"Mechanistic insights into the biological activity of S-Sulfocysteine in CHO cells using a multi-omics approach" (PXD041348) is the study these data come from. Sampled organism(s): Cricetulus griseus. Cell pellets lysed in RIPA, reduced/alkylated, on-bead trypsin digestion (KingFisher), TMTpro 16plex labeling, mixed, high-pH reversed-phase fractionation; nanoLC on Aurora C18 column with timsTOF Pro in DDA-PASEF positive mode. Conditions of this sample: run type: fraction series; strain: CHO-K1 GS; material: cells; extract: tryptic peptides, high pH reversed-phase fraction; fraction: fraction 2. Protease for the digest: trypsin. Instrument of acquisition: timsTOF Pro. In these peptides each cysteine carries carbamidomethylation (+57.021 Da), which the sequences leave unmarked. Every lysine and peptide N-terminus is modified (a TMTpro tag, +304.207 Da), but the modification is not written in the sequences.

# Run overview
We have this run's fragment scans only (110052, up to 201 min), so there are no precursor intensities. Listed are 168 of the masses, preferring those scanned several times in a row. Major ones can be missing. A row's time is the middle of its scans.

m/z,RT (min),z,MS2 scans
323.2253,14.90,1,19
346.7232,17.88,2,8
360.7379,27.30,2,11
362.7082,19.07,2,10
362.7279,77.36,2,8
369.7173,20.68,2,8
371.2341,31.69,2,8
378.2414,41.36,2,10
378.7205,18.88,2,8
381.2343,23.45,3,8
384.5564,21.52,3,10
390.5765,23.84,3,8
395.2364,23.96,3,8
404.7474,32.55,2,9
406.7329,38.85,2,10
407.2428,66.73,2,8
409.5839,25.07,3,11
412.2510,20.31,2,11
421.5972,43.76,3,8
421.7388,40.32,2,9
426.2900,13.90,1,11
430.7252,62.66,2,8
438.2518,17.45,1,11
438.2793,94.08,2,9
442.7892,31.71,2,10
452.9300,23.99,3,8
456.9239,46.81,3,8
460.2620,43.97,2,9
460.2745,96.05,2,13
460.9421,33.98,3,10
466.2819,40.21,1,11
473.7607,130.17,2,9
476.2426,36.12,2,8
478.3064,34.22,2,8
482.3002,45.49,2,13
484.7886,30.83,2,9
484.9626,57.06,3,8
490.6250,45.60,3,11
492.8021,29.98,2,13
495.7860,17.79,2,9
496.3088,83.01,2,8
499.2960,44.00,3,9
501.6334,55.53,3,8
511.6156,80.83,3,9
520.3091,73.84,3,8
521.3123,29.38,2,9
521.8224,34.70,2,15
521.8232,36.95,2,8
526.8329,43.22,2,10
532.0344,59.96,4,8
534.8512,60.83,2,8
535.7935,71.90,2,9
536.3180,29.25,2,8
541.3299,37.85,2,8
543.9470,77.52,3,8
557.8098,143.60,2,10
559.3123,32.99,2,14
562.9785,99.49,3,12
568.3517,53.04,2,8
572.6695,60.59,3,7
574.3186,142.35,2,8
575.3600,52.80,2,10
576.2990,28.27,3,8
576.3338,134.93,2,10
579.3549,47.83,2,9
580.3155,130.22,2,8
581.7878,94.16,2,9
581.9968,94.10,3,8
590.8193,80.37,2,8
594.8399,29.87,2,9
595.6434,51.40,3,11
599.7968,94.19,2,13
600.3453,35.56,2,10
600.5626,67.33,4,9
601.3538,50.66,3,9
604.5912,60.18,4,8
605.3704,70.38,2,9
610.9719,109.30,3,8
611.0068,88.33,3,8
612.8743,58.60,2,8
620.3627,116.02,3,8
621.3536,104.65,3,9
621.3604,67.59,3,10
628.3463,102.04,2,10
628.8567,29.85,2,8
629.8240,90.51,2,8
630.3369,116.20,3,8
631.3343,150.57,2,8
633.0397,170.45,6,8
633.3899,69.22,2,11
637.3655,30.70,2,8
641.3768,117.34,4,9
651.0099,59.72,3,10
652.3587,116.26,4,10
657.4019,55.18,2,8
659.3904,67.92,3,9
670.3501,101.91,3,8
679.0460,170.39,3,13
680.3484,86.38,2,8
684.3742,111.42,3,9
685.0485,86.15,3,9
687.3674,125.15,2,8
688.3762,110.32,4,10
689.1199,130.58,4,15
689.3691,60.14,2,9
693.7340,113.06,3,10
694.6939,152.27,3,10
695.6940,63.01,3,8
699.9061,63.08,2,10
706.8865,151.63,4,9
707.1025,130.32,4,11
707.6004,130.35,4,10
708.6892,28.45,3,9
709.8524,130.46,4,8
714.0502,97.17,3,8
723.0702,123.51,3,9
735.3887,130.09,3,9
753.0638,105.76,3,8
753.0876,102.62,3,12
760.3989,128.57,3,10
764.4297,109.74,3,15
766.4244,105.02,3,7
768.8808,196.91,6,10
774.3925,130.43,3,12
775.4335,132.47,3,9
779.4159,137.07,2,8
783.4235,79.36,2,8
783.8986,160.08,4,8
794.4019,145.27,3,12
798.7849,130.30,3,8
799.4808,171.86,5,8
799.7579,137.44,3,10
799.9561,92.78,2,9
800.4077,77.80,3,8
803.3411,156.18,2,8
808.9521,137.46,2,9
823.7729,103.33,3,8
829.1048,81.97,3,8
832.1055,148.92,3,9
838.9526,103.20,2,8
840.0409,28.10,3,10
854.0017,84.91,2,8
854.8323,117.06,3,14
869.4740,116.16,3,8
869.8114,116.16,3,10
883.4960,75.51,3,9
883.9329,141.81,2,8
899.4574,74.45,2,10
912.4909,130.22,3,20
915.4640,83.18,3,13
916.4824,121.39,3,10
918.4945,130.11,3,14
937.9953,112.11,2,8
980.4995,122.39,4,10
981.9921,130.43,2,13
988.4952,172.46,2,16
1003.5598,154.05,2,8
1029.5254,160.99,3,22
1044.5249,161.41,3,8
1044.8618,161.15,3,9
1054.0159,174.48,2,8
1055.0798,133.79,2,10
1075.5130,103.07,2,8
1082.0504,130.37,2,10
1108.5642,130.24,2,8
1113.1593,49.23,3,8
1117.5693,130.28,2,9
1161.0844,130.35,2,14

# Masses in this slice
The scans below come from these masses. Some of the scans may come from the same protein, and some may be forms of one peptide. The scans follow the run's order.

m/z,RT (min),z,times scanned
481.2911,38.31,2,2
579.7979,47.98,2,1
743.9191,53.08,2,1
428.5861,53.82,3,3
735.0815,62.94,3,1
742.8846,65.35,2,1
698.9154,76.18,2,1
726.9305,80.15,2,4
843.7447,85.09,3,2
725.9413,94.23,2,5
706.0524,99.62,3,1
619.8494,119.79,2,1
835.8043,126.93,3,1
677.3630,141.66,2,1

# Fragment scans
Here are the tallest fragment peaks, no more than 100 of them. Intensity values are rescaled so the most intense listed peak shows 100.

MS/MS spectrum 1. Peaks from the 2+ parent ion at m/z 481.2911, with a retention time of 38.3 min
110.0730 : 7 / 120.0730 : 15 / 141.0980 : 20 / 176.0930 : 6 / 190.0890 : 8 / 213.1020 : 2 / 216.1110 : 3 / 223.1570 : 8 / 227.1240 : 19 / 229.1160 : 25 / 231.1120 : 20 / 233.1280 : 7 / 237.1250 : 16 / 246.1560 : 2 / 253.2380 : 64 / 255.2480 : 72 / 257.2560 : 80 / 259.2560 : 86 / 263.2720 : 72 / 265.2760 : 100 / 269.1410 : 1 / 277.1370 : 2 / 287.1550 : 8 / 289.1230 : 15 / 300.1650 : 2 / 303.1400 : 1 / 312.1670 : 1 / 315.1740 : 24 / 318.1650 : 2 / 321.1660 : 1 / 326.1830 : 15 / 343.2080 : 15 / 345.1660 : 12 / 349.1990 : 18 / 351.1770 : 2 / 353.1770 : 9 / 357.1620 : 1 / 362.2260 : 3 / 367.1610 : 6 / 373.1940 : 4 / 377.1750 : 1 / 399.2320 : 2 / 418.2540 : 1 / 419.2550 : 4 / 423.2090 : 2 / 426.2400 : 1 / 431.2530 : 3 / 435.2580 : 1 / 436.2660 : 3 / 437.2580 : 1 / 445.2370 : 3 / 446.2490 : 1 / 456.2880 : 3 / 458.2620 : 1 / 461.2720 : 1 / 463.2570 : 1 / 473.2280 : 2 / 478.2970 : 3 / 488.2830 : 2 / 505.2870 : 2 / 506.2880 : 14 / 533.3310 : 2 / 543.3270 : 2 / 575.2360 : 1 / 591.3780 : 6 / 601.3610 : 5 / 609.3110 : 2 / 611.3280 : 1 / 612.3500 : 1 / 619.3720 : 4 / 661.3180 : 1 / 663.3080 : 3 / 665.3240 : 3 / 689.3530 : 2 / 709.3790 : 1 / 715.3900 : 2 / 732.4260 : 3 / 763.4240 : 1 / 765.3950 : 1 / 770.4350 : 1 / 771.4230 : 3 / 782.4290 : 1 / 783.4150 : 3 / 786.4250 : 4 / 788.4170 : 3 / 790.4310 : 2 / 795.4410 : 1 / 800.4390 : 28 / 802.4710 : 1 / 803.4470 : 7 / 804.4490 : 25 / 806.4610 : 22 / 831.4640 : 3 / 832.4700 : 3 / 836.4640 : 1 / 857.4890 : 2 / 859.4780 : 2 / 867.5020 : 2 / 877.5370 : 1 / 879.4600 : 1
Top candidate: GGSLPAR 0.90
Protein: Basement membrane-specific heparan sulfate proteoglycan core protein (Hspg2, A0A8C2N3A8)
Annotation:
mz,ion
246.1560,y2
343.2080,y3
456.2880,y4
543.3270,y5
419.2550,b2
506.2880,b3
619.3720,b4
326.1830,y3-NH3
488.2830,b3-H2O
601.3610,b4-H2O
478.2970,a3
591.3780,a4

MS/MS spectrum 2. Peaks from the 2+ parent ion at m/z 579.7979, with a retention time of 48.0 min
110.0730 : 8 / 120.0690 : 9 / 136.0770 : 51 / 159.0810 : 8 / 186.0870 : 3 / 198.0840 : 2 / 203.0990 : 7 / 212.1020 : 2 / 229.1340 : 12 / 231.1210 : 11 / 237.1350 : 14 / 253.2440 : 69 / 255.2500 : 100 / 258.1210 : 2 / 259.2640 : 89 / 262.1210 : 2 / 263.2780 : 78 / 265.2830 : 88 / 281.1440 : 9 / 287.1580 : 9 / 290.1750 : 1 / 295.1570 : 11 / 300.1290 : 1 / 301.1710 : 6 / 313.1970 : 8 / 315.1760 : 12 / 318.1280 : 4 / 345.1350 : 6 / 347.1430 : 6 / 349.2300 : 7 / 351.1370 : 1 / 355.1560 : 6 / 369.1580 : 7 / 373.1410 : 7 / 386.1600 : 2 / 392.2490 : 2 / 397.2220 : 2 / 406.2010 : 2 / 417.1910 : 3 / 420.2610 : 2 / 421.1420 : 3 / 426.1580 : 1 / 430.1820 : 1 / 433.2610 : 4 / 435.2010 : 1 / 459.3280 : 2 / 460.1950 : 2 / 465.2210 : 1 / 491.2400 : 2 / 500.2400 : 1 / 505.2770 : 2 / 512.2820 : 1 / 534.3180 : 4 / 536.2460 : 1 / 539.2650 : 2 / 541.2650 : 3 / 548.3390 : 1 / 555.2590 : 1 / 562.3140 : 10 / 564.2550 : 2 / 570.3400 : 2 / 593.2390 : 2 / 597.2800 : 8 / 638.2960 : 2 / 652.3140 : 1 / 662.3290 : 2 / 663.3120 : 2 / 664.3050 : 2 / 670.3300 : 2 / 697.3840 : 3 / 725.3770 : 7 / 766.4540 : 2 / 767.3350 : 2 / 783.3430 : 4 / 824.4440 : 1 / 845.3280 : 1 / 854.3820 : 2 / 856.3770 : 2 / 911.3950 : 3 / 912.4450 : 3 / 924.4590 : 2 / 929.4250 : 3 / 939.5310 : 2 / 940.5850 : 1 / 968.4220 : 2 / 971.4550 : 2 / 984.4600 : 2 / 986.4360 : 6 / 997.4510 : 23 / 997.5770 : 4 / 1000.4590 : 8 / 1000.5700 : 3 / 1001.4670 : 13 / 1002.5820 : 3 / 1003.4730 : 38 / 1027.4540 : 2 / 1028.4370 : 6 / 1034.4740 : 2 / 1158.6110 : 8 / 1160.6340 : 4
Top candidate: AGEYVCR 0.60
Protein: Basement membrane-specific heparan sulfate proteoglycan core protein (Hspg2, A0A8C2N3A8), if the peptide is right
Annotation:
mz,ion
597.2800,y4
783.3430,y6
562.3140,b3
725.3770,b4
824.4440,b5
417.1910,y3-NH3
534.3180,a3
697.3840,a4
136.0770,imm(Y)

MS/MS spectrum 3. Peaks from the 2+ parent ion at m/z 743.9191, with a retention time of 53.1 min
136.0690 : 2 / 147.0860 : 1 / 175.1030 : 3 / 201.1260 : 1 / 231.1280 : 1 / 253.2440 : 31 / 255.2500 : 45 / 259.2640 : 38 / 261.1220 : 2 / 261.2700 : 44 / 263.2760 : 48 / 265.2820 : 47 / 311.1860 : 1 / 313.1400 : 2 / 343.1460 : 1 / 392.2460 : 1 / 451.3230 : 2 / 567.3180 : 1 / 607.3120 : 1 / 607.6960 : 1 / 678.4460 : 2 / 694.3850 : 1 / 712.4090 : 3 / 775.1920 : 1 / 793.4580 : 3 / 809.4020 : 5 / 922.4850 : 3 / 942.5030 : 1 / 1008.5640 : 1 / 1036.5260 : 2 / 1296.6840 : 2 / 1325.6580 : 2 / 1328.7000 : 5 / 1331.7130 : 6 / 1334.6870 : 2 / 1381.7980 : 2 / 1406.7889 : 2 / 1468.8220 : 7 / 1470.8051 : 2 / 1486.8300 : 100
Top candidate: SSSQDLNK 0.90
Protein: Histone-lysine N-methyltransferase SETDB1 (Setdb1, A0A8C2LUV4)
Annotation:
mz,ion
451.3230,y1
678.4460,y3
1008.5640,y6
392.2460,b1
809.4020,b5
922.4850,b6
1036.5260,b7

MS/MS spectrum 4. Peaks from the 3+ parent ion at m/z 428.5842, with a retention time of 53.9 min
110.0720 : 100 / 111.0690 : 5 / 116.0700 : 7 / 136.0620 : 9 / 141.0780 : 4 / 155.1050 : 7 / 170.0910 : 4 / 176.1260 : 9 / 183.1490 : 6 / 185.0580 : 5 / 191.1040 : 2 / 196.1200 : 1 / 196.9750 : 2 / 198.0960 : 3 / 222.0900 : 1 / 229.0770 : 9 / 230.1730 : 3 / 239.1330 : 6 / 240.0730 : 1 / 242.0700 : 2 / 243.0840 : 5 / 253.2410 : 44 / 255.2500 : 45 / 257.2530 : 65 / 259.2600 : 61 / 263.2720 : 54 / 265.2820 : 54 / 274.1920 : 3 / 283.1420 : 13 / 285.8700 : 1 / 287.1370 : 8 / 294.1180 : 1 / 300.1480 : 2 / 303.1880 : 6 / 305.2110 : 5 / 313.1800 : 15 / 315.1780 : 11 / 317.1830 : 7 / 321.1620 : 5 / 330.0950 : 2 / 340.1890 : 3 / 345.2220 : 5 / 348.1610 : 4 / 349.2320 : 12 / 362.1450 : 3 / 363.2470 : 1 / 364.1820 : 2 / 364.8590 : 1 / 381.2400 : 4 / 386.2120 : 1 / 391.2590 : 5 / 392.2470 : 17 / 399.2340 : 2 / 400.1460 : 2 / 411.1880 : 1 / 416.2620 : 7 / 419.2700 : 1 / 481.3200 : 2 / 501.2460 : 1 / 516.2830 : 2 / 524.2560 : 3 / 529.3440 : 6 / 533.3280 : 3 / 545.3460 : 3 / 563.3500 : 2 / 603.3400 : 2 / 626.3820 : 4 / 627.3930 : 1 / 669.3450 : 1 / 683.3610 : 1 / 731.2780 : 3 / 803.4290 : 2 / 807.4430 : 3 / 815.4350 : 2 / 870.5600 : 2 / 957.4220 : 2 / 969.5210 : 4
Top candidate: SHEPLALGR 0.25
Protein: Basement membrane-specific heparan sulfate proteoglycan core protein (Hspg2, A0A8C2N3A8), if the peptide is right
Annotation:
mz,ion
345.2220,y3
416.2620,y4
529.3440,y5
392.2470,b1
399.2340,y4-NH3
110.0720,imm(H)

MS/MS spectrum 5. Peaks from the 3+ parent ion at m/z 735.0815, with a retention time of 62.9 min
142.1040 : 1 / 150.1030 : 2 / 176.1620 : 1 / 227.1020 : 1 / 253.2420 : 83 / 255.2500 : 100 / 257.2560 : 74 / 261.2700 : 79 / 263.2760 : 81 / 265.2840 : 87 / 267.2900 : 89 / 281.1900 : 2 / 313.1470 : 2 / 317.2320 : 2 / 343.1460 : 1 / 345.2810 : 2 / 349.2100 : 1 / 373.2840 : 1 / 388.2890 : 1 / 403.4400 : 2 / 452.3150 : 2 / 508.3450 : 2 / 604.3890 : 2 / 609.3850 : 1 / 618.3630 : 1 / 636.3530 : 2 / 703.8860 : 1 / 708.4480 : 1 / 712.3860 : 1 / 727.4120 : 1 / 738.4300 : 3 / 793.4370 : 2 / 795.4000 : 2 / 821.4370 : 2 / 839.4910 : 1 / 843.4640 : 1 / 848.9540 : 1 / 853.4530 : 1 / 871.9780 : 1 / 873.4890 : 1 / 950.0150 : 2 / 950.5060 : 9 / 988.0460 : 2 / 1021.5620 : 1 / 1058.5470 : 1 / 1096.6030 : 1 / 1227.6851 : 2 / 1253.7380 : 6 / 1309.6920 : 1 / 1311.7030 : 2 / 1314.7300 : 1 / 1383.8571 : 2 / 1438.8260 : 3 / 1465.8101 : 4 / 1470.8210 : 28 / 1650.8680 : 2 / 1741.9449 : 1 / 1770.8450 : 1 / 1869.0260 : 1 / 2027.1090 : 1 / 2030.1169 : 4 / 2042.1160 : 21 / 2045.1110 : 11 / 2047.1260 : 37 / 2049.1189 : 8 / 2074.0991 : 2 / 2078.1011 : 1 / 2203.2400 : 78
Top candidate: GVGESSKPDETGK 0.90
Protein: Zinc finger protein 638 isoform X7 (Znf638, A0A9J7H4C5)
Annotation:
mz,ion
508.3450,y2
609.3850,y3
738.4300,y4
853.4530,y5
950.5060,y6
843.4640,y10++
871.9780,y11++
821.4370,b6
1253.7380,b7
1465.8101,b9
618.3630,b7-H2O++
793.4370,a6
2203.2400,parent

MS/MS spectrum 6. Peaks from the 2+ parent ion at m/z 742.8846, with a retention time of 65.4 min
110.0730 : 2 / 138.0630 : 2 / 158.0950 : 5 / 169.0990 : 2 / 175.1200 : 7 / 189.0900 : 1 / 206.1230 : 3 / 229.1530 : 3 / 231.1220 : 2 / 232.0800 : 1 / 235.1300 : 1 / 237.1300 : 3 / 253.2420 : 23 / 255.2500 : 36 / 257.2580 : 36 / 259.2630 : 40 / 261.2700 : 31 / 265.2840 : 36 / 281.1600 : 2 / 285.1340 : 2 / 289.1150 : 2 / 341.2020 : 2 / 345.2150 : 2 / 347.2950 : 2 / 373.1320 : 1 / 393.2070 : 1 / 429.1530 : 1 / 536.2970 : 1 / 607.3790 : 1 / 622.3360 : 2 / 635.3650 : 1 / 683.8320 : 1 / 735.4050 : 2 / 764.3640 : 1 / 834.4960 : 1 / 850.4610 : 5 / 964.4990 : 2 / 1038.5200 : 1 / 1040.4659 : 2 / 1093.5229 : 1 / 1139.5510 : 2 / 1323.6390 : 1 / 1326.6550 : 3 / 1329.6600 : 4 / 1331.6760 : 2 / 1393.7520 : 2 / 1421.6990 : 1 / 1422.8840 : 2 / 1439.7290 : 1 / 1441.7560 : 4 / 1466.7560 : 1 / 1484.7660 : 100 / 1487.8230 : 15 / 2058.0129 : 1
Top candidate: SETVLTCASGR 0.90
Protein: Integrin alpha-3 (ITGA3, P17852)
Annotation:
mz,ion
175.1200,y1
764.3640,y7
964.4990,y9
1093.5229,y10
622.3360,b3
834.4960,b5
158.0950,y1-NH3
1484.7660,parent

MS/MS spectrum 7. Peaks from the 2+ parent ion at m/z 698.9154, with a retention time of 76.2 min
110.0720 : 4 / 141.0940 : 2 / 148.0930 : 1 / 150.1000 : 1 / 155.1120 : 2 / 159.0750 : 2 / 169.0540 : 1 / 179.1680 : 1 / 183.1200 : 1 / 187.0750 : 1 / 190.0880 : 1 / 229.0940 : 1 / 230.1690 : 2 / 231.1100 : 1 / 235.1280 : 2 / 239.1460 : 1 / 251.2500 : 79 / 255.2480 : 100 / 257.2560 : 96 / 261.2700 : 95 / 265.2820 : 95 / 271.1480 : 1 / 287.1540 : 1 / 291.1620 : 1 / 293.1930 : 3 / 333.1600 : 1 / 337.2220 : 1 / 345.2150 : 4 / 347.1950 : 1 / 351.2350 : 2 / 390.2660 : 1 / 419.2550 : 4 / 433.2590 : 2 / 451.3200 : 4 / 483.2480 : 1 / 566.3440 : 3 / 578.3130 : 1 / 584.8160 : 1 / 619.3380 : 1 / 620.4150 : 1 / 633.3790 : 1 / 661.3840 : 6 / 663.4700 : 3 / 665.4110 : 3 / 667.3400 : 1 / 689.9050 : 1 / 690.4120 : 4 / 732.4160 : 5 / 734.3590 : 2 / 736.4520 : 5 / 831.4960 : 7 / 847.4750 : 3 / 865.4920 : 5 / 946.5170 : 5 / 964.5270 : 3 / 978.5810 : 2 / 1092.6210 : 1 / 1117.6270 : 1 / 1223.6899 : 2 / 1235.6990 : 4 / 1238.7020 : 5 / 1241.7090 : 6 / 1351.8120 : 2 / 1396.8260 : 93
Top candidate: NIEAVDK 0.90
Protein: Zinc finger protein 638 isoform X7 (Znf638, A0A9J7H4C5)
Annotation:
mz,ion
451.3200,y1
566.3440,y2
665.4110,y3
736.4520,y4
865.4920,y5
433.2590,y5++
978.5810,y6
419.2550,b1
661.3840,b3
732.4160,b4
831.4960,b5
946.5170,b6
847.4750,y5-H2O
633.3790,a3
689.9050,parent-H2O++
690.4120,parent-NH3++
1396.8260,parent

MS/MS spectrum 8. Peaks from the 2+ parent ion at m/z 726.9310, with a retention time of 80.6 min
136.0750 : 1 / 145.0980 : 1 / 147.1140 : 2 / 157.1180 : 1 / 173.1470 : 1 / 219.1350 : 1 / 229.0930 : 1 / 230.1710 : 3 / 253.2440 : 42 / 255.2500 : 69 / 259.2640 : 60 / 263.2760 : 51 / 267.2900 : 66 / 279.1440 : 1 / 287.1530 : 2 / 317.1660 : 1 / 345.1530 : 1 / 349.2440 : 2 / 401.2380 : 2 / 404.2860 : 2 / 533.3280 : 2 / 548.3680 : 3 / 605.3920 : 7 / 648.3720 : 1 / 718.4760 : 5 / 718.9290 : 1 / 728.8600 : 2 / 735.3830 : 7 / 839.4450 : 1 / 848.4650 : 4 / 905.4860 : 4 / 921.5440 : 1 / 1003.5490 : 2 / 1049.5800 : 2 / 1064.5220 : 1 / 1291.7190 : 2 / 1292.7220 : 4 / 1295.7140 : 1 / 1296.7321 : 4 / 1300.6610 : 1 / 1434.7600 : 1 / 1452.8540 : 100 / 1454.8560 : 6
Top candidate: VESDLGPK 0.90
Protein: Basement membrane-specific heparan sulfate proteoglycan core protein (Hspg2, A0A8C2N3A8)
Annotation:
mz,ion
548.3680,y2
605.3920,y3
718.4760,y4
1049.5800,y7
404.2860,b1
533.3280,b2
735.3830,b4
848.4650,b5
905.4860,b6
1452.8540,parent

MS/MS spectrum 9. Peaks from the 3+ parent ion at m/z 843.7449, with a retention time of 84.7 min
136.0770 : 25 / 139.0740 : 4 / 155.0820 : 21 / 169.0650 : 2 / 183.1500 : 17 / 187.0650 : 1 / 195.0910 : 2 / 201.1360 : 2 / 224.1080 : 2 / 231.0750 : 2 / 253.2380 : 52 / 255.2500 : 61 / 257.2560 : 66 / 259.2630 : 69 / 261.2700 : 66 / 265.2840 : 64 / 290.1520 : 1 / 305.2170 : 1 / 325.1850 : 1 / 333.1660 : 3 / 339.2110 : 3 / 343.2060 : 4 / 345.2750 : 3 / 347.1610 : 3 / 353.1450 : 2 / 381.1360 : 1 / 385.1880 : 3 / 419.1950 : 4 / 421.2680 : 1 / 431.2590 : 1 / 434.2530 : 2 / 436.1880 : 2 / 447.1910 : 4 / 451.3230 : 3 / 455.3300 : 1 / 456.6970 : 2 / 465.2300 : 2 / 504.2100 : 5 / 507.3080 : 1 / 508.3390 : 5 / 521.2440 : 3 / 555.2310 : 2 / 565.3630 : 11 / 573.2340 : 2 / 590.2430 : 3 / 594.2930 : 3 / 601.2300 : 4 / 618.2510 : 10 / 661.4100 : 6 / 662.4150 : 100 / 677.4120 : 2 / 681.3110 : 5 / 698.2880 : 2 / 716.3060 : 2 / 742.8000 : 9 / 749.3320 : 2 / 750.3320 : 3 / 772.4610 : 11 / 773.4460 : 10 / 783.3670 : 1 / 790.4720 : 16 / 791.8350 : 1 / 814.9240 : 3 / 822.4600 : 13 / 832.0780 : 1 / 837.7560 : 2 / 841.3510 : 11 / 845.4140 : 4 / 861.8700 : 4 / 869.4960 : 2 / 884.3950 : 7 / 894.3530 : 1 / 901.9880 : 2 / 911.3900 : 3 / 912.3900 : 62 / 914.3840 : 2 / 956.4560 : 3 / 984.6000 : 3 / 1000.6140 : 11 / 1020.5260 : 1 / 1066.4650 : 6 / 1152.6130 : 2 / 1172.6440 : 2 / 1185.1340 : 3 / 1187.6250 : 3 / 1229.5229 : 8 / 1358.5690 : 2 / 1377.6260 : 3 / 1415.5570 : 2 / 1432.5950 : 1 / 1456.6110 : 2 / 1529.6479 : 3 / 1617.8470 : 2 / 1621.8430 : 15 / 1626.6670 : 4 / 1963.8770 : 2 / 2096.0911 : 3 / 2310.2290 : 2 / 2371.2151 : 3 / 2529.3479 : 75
Top candidate: CESCAPGYEGNPIQPGGK 0.99
Protein: Basement membrane-specific heparan sulfate proteoglycan core protein (Hspg2, A0A8C2N3A8)
Annotation:
mz,ion
451.3230,y1
508.3390,y2
565.3630,y3
662.4150,y4
790.4720,y5
1000.6140,y7
1617.8470,y13
594.2930,b2
681.3110,b3
841.3510,b4
912.3900,b5
1066.4650,b7
1229.5229,b8
1358.5690,b9
1529.6479,b11
1626.6670,b12
773.4460,y5-NH3
884.3950,a5
837.7560,parent-H2O+++
325.1850,int(NPI)
447.1910,int(PGYE)
504.2100,int(PGYEG)
618.2510,int(PGYEGN)
136.0770,imm(Y)
305.2170,cleaved tag

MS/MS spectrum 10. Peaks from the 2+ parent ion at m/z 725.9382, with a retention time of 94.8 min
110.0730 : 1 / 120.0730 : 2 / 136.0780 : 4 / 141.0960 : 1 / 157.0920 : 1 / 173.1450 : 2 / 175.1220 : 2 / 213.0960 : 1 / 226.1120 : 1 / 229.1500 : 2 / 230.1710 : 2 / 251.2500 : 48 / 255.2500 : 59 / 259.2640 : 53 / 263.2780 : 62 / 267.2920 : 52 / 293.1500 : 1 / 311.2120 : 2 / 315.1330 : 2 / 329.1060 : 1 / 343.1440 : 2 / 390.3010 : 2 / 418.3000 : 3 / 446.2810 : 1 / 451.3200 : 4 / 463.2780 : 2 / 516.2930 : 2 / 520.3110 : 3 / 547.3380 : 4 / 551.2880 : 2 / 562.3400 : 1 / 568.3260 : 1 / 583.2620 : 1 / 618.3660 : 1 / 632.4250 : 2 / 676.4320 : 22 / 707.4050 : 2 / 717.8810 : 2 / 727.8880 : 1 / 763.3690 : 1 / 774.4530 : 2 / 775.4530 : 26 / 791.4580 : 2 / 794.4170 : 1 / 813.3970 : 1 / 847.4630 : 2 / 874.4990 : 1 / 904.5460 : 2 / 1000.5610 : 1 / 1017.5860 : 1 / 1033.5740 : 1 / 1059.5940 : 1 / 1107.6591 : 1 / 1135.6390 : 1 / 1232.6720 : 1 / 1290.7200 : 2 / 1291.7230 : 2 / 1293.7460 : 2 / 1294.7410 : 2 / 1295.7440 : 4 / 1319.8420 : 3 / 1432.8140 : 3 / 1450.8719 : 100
Top candidate: unknown

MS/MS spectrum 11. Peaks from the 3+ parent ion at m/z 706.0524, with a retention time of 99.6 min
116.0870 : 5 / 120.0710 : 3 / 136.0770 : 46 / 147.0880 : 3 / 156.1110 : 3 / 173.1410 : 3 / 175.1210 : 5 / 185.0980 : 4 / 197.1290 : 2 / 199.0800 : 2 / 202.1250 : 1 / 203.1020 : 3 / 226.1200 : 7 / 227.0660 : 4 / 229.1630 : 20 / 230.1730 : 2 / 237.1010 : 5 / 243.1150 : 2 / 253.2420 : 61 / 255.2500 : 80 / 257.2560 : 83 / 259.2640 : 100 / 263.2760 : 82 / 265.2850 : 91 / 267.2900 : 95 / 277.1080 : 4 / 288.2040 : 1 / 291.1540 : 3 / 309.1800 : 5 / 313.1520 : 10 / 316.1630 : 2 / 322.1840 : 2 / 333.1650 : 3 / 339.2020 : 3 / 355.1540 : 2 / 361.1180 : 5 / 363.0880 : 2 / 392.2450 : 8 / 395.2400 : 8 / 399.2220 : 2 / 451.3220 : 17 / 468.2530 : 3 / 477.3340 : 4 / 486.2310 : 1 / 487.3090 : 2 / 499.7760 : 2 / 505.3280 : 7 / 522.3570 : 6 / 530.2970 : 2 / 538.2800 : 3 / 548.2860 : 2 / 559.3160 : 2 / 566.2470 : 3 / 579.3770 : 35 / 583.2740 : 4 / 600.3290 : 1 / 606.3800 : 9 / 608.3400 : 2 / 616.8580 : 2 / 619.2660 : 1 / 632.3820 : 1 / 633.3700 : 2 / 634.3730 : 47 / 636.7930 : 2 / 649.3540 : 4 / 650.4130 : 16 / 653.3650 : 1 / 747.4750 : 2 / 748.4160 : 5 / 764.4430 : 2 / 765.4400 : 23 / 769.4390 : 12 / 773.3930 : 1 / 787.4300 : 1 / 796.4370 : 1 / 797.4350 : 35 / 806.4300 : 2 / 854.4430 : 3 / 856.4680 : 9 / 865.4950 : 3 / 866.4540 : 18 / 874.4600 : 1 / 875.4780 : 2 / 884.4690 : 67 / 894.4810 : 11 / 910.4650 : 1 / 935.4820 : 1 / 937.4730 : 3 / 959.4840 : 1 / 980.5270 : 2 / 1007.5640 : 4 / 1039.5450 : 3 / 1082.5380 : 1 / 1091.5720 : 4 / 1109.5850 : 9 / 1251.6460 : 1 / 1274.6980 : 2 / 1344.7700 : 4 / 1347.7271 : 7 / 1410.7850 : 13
Top candidate: SIEYSPQLEDAGAK 0.99
Protein: Basement membrane-specific heparan sulfate proteoglycan core protein (Hspg2, A0A8C2N3A8)
Annotation:
mz,ion
451.3220,y1
522.3570,y2
579.3770,y3
650.4130,y4
765.4400,y5
894.4810,y6
1007.5640,y7
392.2450,b1
505.3280,b2
634.3730,b3
797.4350,b4
884.4690,b5
1109.5850,b7
748.4160,y5-NH3
559.3160,y8-H2O++
854.4430,y13-NH3++
866.4540,b5-H2O
1091.5720,b7-H2O
477.3340,a2
606.3800,a3
769.4390,a4
856.4680,a5
313.1520,int(SPQ)
339.2020,int(PQL)
583.2740,int(PQLED)
136.0770,imm(Y)

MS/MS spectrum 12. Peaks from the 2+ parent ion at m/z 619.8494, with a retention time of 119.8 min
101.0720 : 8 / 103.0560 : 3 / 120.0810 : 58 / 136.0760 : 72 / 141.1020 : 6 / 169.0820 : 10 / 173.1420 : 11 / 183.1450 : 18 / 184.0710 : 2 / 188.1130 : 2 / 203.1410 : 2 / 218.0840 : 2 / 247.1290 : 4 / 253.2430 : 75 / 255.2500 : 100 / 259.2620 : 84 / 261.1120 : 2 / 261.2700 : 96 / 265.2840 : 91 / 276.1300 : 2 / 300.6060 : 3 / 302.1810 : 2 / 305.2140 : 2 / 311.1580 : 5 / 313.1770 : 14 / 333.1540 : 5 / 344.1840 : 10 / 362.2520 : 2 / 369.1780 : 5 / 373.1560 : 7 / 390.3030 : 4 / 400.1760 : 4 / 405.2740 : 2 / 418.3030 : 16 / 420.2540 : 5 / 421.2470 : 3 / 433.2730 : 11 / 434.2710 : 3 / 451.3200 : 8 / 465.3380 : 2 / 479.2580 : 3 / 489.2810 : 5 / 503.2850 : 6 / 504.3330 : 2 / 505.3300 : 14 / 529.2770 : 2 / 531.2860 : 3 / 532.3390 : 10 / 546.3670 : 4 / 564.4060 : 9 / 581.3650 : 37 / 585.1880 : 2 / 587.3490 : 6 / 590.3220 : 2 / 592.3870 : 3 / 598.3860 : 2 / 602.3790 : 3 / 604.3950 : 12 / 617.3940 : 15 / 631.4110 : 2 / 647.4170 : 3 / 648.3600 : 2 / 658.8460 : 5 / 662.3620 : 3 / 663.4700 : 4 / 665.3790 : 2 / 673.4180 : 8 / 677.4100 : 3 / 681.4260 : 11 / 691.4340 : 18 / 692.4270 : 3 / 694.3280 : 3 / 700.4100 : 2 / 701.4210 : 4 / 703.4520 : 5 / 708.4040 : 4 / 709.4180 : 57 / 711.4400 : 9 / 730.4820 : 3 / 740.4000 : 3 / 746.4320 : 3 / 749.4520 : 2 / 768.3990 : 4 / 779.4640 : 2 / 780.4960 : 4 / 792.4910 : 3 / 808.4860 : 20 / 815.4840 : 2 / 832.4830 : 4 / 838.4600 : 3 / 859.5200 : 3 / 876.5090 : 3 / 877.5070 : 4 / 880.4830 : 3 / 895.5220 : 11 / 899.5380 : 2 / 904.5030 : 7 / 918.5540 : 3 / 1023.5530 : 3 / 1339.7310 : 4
Top candidate: LYQVSPID 0.98
Protein: Basement membrane-specific heparan sulfate proteoglycan core protein (Hspg2, A0A8C2N3A8)
Annotation:
mz,ion
247.1290,y2
344.1840,y3
418.3030,b1
581.3650,b2
709.4180,b3
808.4860,b4
895.5220,b5
877.5070,b5-H2O
390.3030,a1
681.4260,a3
780.4960,a4
101.0720,imm(Q)
136.0760,imm(Y)
305.2140,cleaved tag

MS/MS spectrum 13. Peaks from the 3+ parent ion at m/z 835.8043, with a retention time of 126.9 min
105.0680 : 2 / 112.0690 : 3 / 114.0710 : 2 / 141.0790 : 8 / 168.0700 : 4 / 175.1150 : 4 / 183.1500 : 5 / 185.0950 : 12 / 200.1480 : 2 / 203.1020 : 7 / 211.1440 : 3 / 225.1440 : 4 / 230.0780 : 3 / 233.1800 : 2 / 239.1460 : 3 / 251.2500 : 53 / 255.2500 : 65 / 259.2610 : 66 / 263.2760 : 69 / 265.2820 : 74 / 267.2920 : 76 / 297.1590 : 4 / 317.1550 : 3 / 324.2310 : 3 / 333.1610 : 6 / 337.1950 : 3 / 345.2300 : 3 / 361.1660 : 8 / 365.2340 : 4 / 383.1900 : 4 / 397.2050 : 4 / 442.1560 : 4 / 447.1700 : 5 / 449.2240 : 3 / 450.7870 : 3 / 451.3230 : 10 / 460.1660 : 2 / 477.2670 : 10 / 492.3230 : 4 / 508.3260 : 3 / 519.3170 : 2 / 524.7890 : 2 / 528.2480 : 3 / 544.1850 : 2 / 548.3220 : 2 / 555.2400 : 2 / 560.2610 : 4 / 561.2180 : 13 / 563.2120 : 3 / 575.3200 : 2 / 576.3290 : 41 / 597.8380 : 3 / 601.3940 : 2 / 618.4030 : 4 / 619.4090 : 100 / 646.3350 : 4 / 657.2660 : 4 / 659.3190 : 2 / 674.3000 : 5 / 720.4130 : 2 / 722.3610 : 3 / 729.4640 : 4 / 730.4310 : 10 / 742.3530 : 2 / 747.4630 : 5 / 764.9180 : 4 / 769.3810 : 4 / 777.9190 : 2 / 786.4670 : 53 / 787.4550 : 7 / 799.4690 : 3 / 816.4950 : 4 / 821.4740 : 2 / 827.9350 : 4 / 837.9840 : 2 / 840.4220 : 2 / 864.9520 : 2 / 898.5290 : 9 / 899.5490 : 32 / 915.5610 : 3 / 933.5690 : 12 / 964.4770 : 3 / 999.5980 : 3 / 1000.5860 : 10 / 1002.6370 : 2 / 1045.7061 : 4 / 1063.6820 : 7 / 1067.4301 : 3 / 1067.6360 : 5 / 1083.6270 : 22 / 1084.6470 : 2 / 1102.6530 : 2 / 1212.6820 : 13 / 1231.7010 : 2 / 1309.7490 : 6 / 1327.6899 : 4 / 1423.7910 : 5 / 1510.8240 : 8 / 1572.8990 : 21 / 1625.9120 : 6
Top candidate: GDVPILTTEDNIVSQPAK 0.99
Protein: Metaxin (Mtx3, A0A8C2LV31)
Annotation:
mz,ion
451.3230,y1
619.4090,y3
747.4630,y4
933.5690,y6
477.2670,b2
576.3290,b3
786.4670,b5
899.5490,b6
1000.5860,b7
601.3940,y3-H2O
730.4310,y4-NH3
816.4950,y5-H2O
915.5610,y6-H2O
1083.6270,b8-H2O
1212.6820,b9-H2O
1327.6899,b10-H2O
447.1700,int(TTED)
460.1660,int(TEDN)

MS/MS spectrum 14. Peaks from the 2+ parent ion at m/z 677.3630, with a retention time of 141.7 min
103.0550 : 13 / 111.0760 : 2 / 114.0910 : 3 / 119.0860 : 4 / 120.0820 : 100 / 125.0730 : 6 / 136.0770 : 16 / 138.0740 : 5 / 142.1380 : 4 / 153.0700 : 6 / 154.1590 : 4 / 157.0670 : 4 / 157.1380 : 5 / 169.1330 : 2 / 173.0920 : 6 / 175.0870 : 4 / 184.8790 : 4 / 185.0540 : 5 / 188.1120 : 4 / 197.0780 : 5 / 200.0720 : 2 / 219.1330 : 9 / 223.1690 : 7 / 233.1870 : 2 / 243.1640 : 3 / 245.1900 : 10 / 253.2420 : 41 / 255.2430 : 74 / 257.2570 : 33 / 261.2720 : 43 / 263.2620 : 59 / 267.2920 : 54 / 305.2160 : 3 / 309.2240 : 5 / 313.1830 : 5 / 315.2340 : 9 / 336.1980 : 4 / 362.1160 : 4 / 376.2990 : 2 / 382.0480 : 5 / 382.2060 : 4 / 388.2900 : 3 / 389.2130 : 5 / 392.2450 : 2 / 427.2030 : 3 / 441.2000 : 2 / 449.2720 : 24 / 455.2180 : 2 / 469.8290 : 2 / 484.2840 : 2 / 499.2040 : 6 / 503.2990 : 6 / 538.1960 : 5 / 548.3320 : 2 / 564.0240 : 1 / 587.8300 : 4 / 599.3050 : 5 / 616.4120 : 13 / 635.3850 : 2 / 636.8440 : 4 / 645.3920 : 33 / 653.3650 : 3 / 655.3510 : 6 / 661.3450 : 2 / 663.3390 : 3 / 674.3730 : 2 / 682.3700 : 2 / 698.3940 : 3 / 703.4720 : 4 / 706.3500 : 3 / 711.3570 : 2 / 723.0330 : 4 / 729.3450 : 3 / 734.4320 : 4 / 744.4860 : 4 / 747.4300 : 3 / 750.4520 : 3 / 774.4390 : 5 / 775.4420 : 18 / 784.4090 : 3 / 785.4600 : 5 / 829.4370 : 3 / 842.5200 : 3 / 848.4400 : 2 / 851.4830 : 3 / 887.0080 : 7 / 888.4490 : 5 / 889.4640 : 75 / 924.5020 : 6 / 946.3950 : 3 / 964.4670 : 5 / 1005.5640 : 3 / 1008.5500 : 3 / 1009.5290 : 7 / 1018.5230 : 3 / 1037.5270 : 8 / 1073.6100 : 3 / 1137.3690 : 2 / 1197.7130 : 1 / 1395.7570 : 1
Top candidate: SGPVEDFVSL 0.95
Protein: Basement membrane-specific heparan sulfate proteoglycan core protein (Hspg2, A0A8C2N3A8)
Annotation:
mz,ion
219.1330,y2
392.2450,b1
449.2720,b2
645.3920,b4
774.4390,b5
889.4640,b6
114.0910,y1-H2O
1018.5230,b7-H2O
441.2000,int(PVED)
120.0820,imm(F)
305.2160,cleaved tag

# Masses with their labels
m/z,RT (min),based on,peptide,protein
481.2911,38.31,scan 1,GGSLPAR,Hspg2
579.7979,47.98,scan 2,AGEYVCR (uncertain),"Hspg2, if the peptide is right"
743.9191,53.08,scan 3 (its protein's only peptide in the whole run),SSSQDLNK,Setdb1 (rests on one peptide)
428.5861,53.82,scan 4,SHEPLALGR (only a guess),"Hspg2, if the peptide is right"
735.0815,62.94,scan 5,GVGESSKPDETGK,Znf638
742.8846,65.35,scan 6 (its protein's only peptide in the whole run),SETVLTCASGR,ITGA3 (rests on one peptide)
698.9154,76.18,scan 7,NIEAVDK,Znf638
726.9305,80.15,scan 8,VESDLGPK,Hspg2
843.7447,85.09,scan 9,CESCAPGYEGNPIQPGGK,Hspg2
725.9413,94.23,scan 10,unassigned,-
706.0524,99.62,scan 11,SIEYSPQLEDAGAK,Hspg2
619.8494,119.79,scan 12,LYQVSPID,Hspg2
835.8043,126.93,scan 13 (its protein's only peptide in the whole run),GDVPILTTEDNIVSQPAK,Mtx3 (rests on one peptide)
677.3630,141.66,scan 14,SGPVEDFVSL,Hspg2

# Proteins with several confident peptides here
- Scans 1, 8, 9, 11, 12 and 14: 6 peptides of Basement membrane-specific heparan sulfate proteoglycan core protein (Hspg2, A0A8C2N3A8). These scans cover residues 93-106, 851-868, 2118-2125, 2186-2192, 2394-2401 and 3971-3980 of its 4388 residues. Scans 2 and 4 may belong here too.
- Scans 5 and 7: 2 peptides of Zinc finger protein 638 isoform X7 (Znf638, A0A9J7H4C5). These scans cover residues 595-601 and 1354-1366 of its 1954 residues.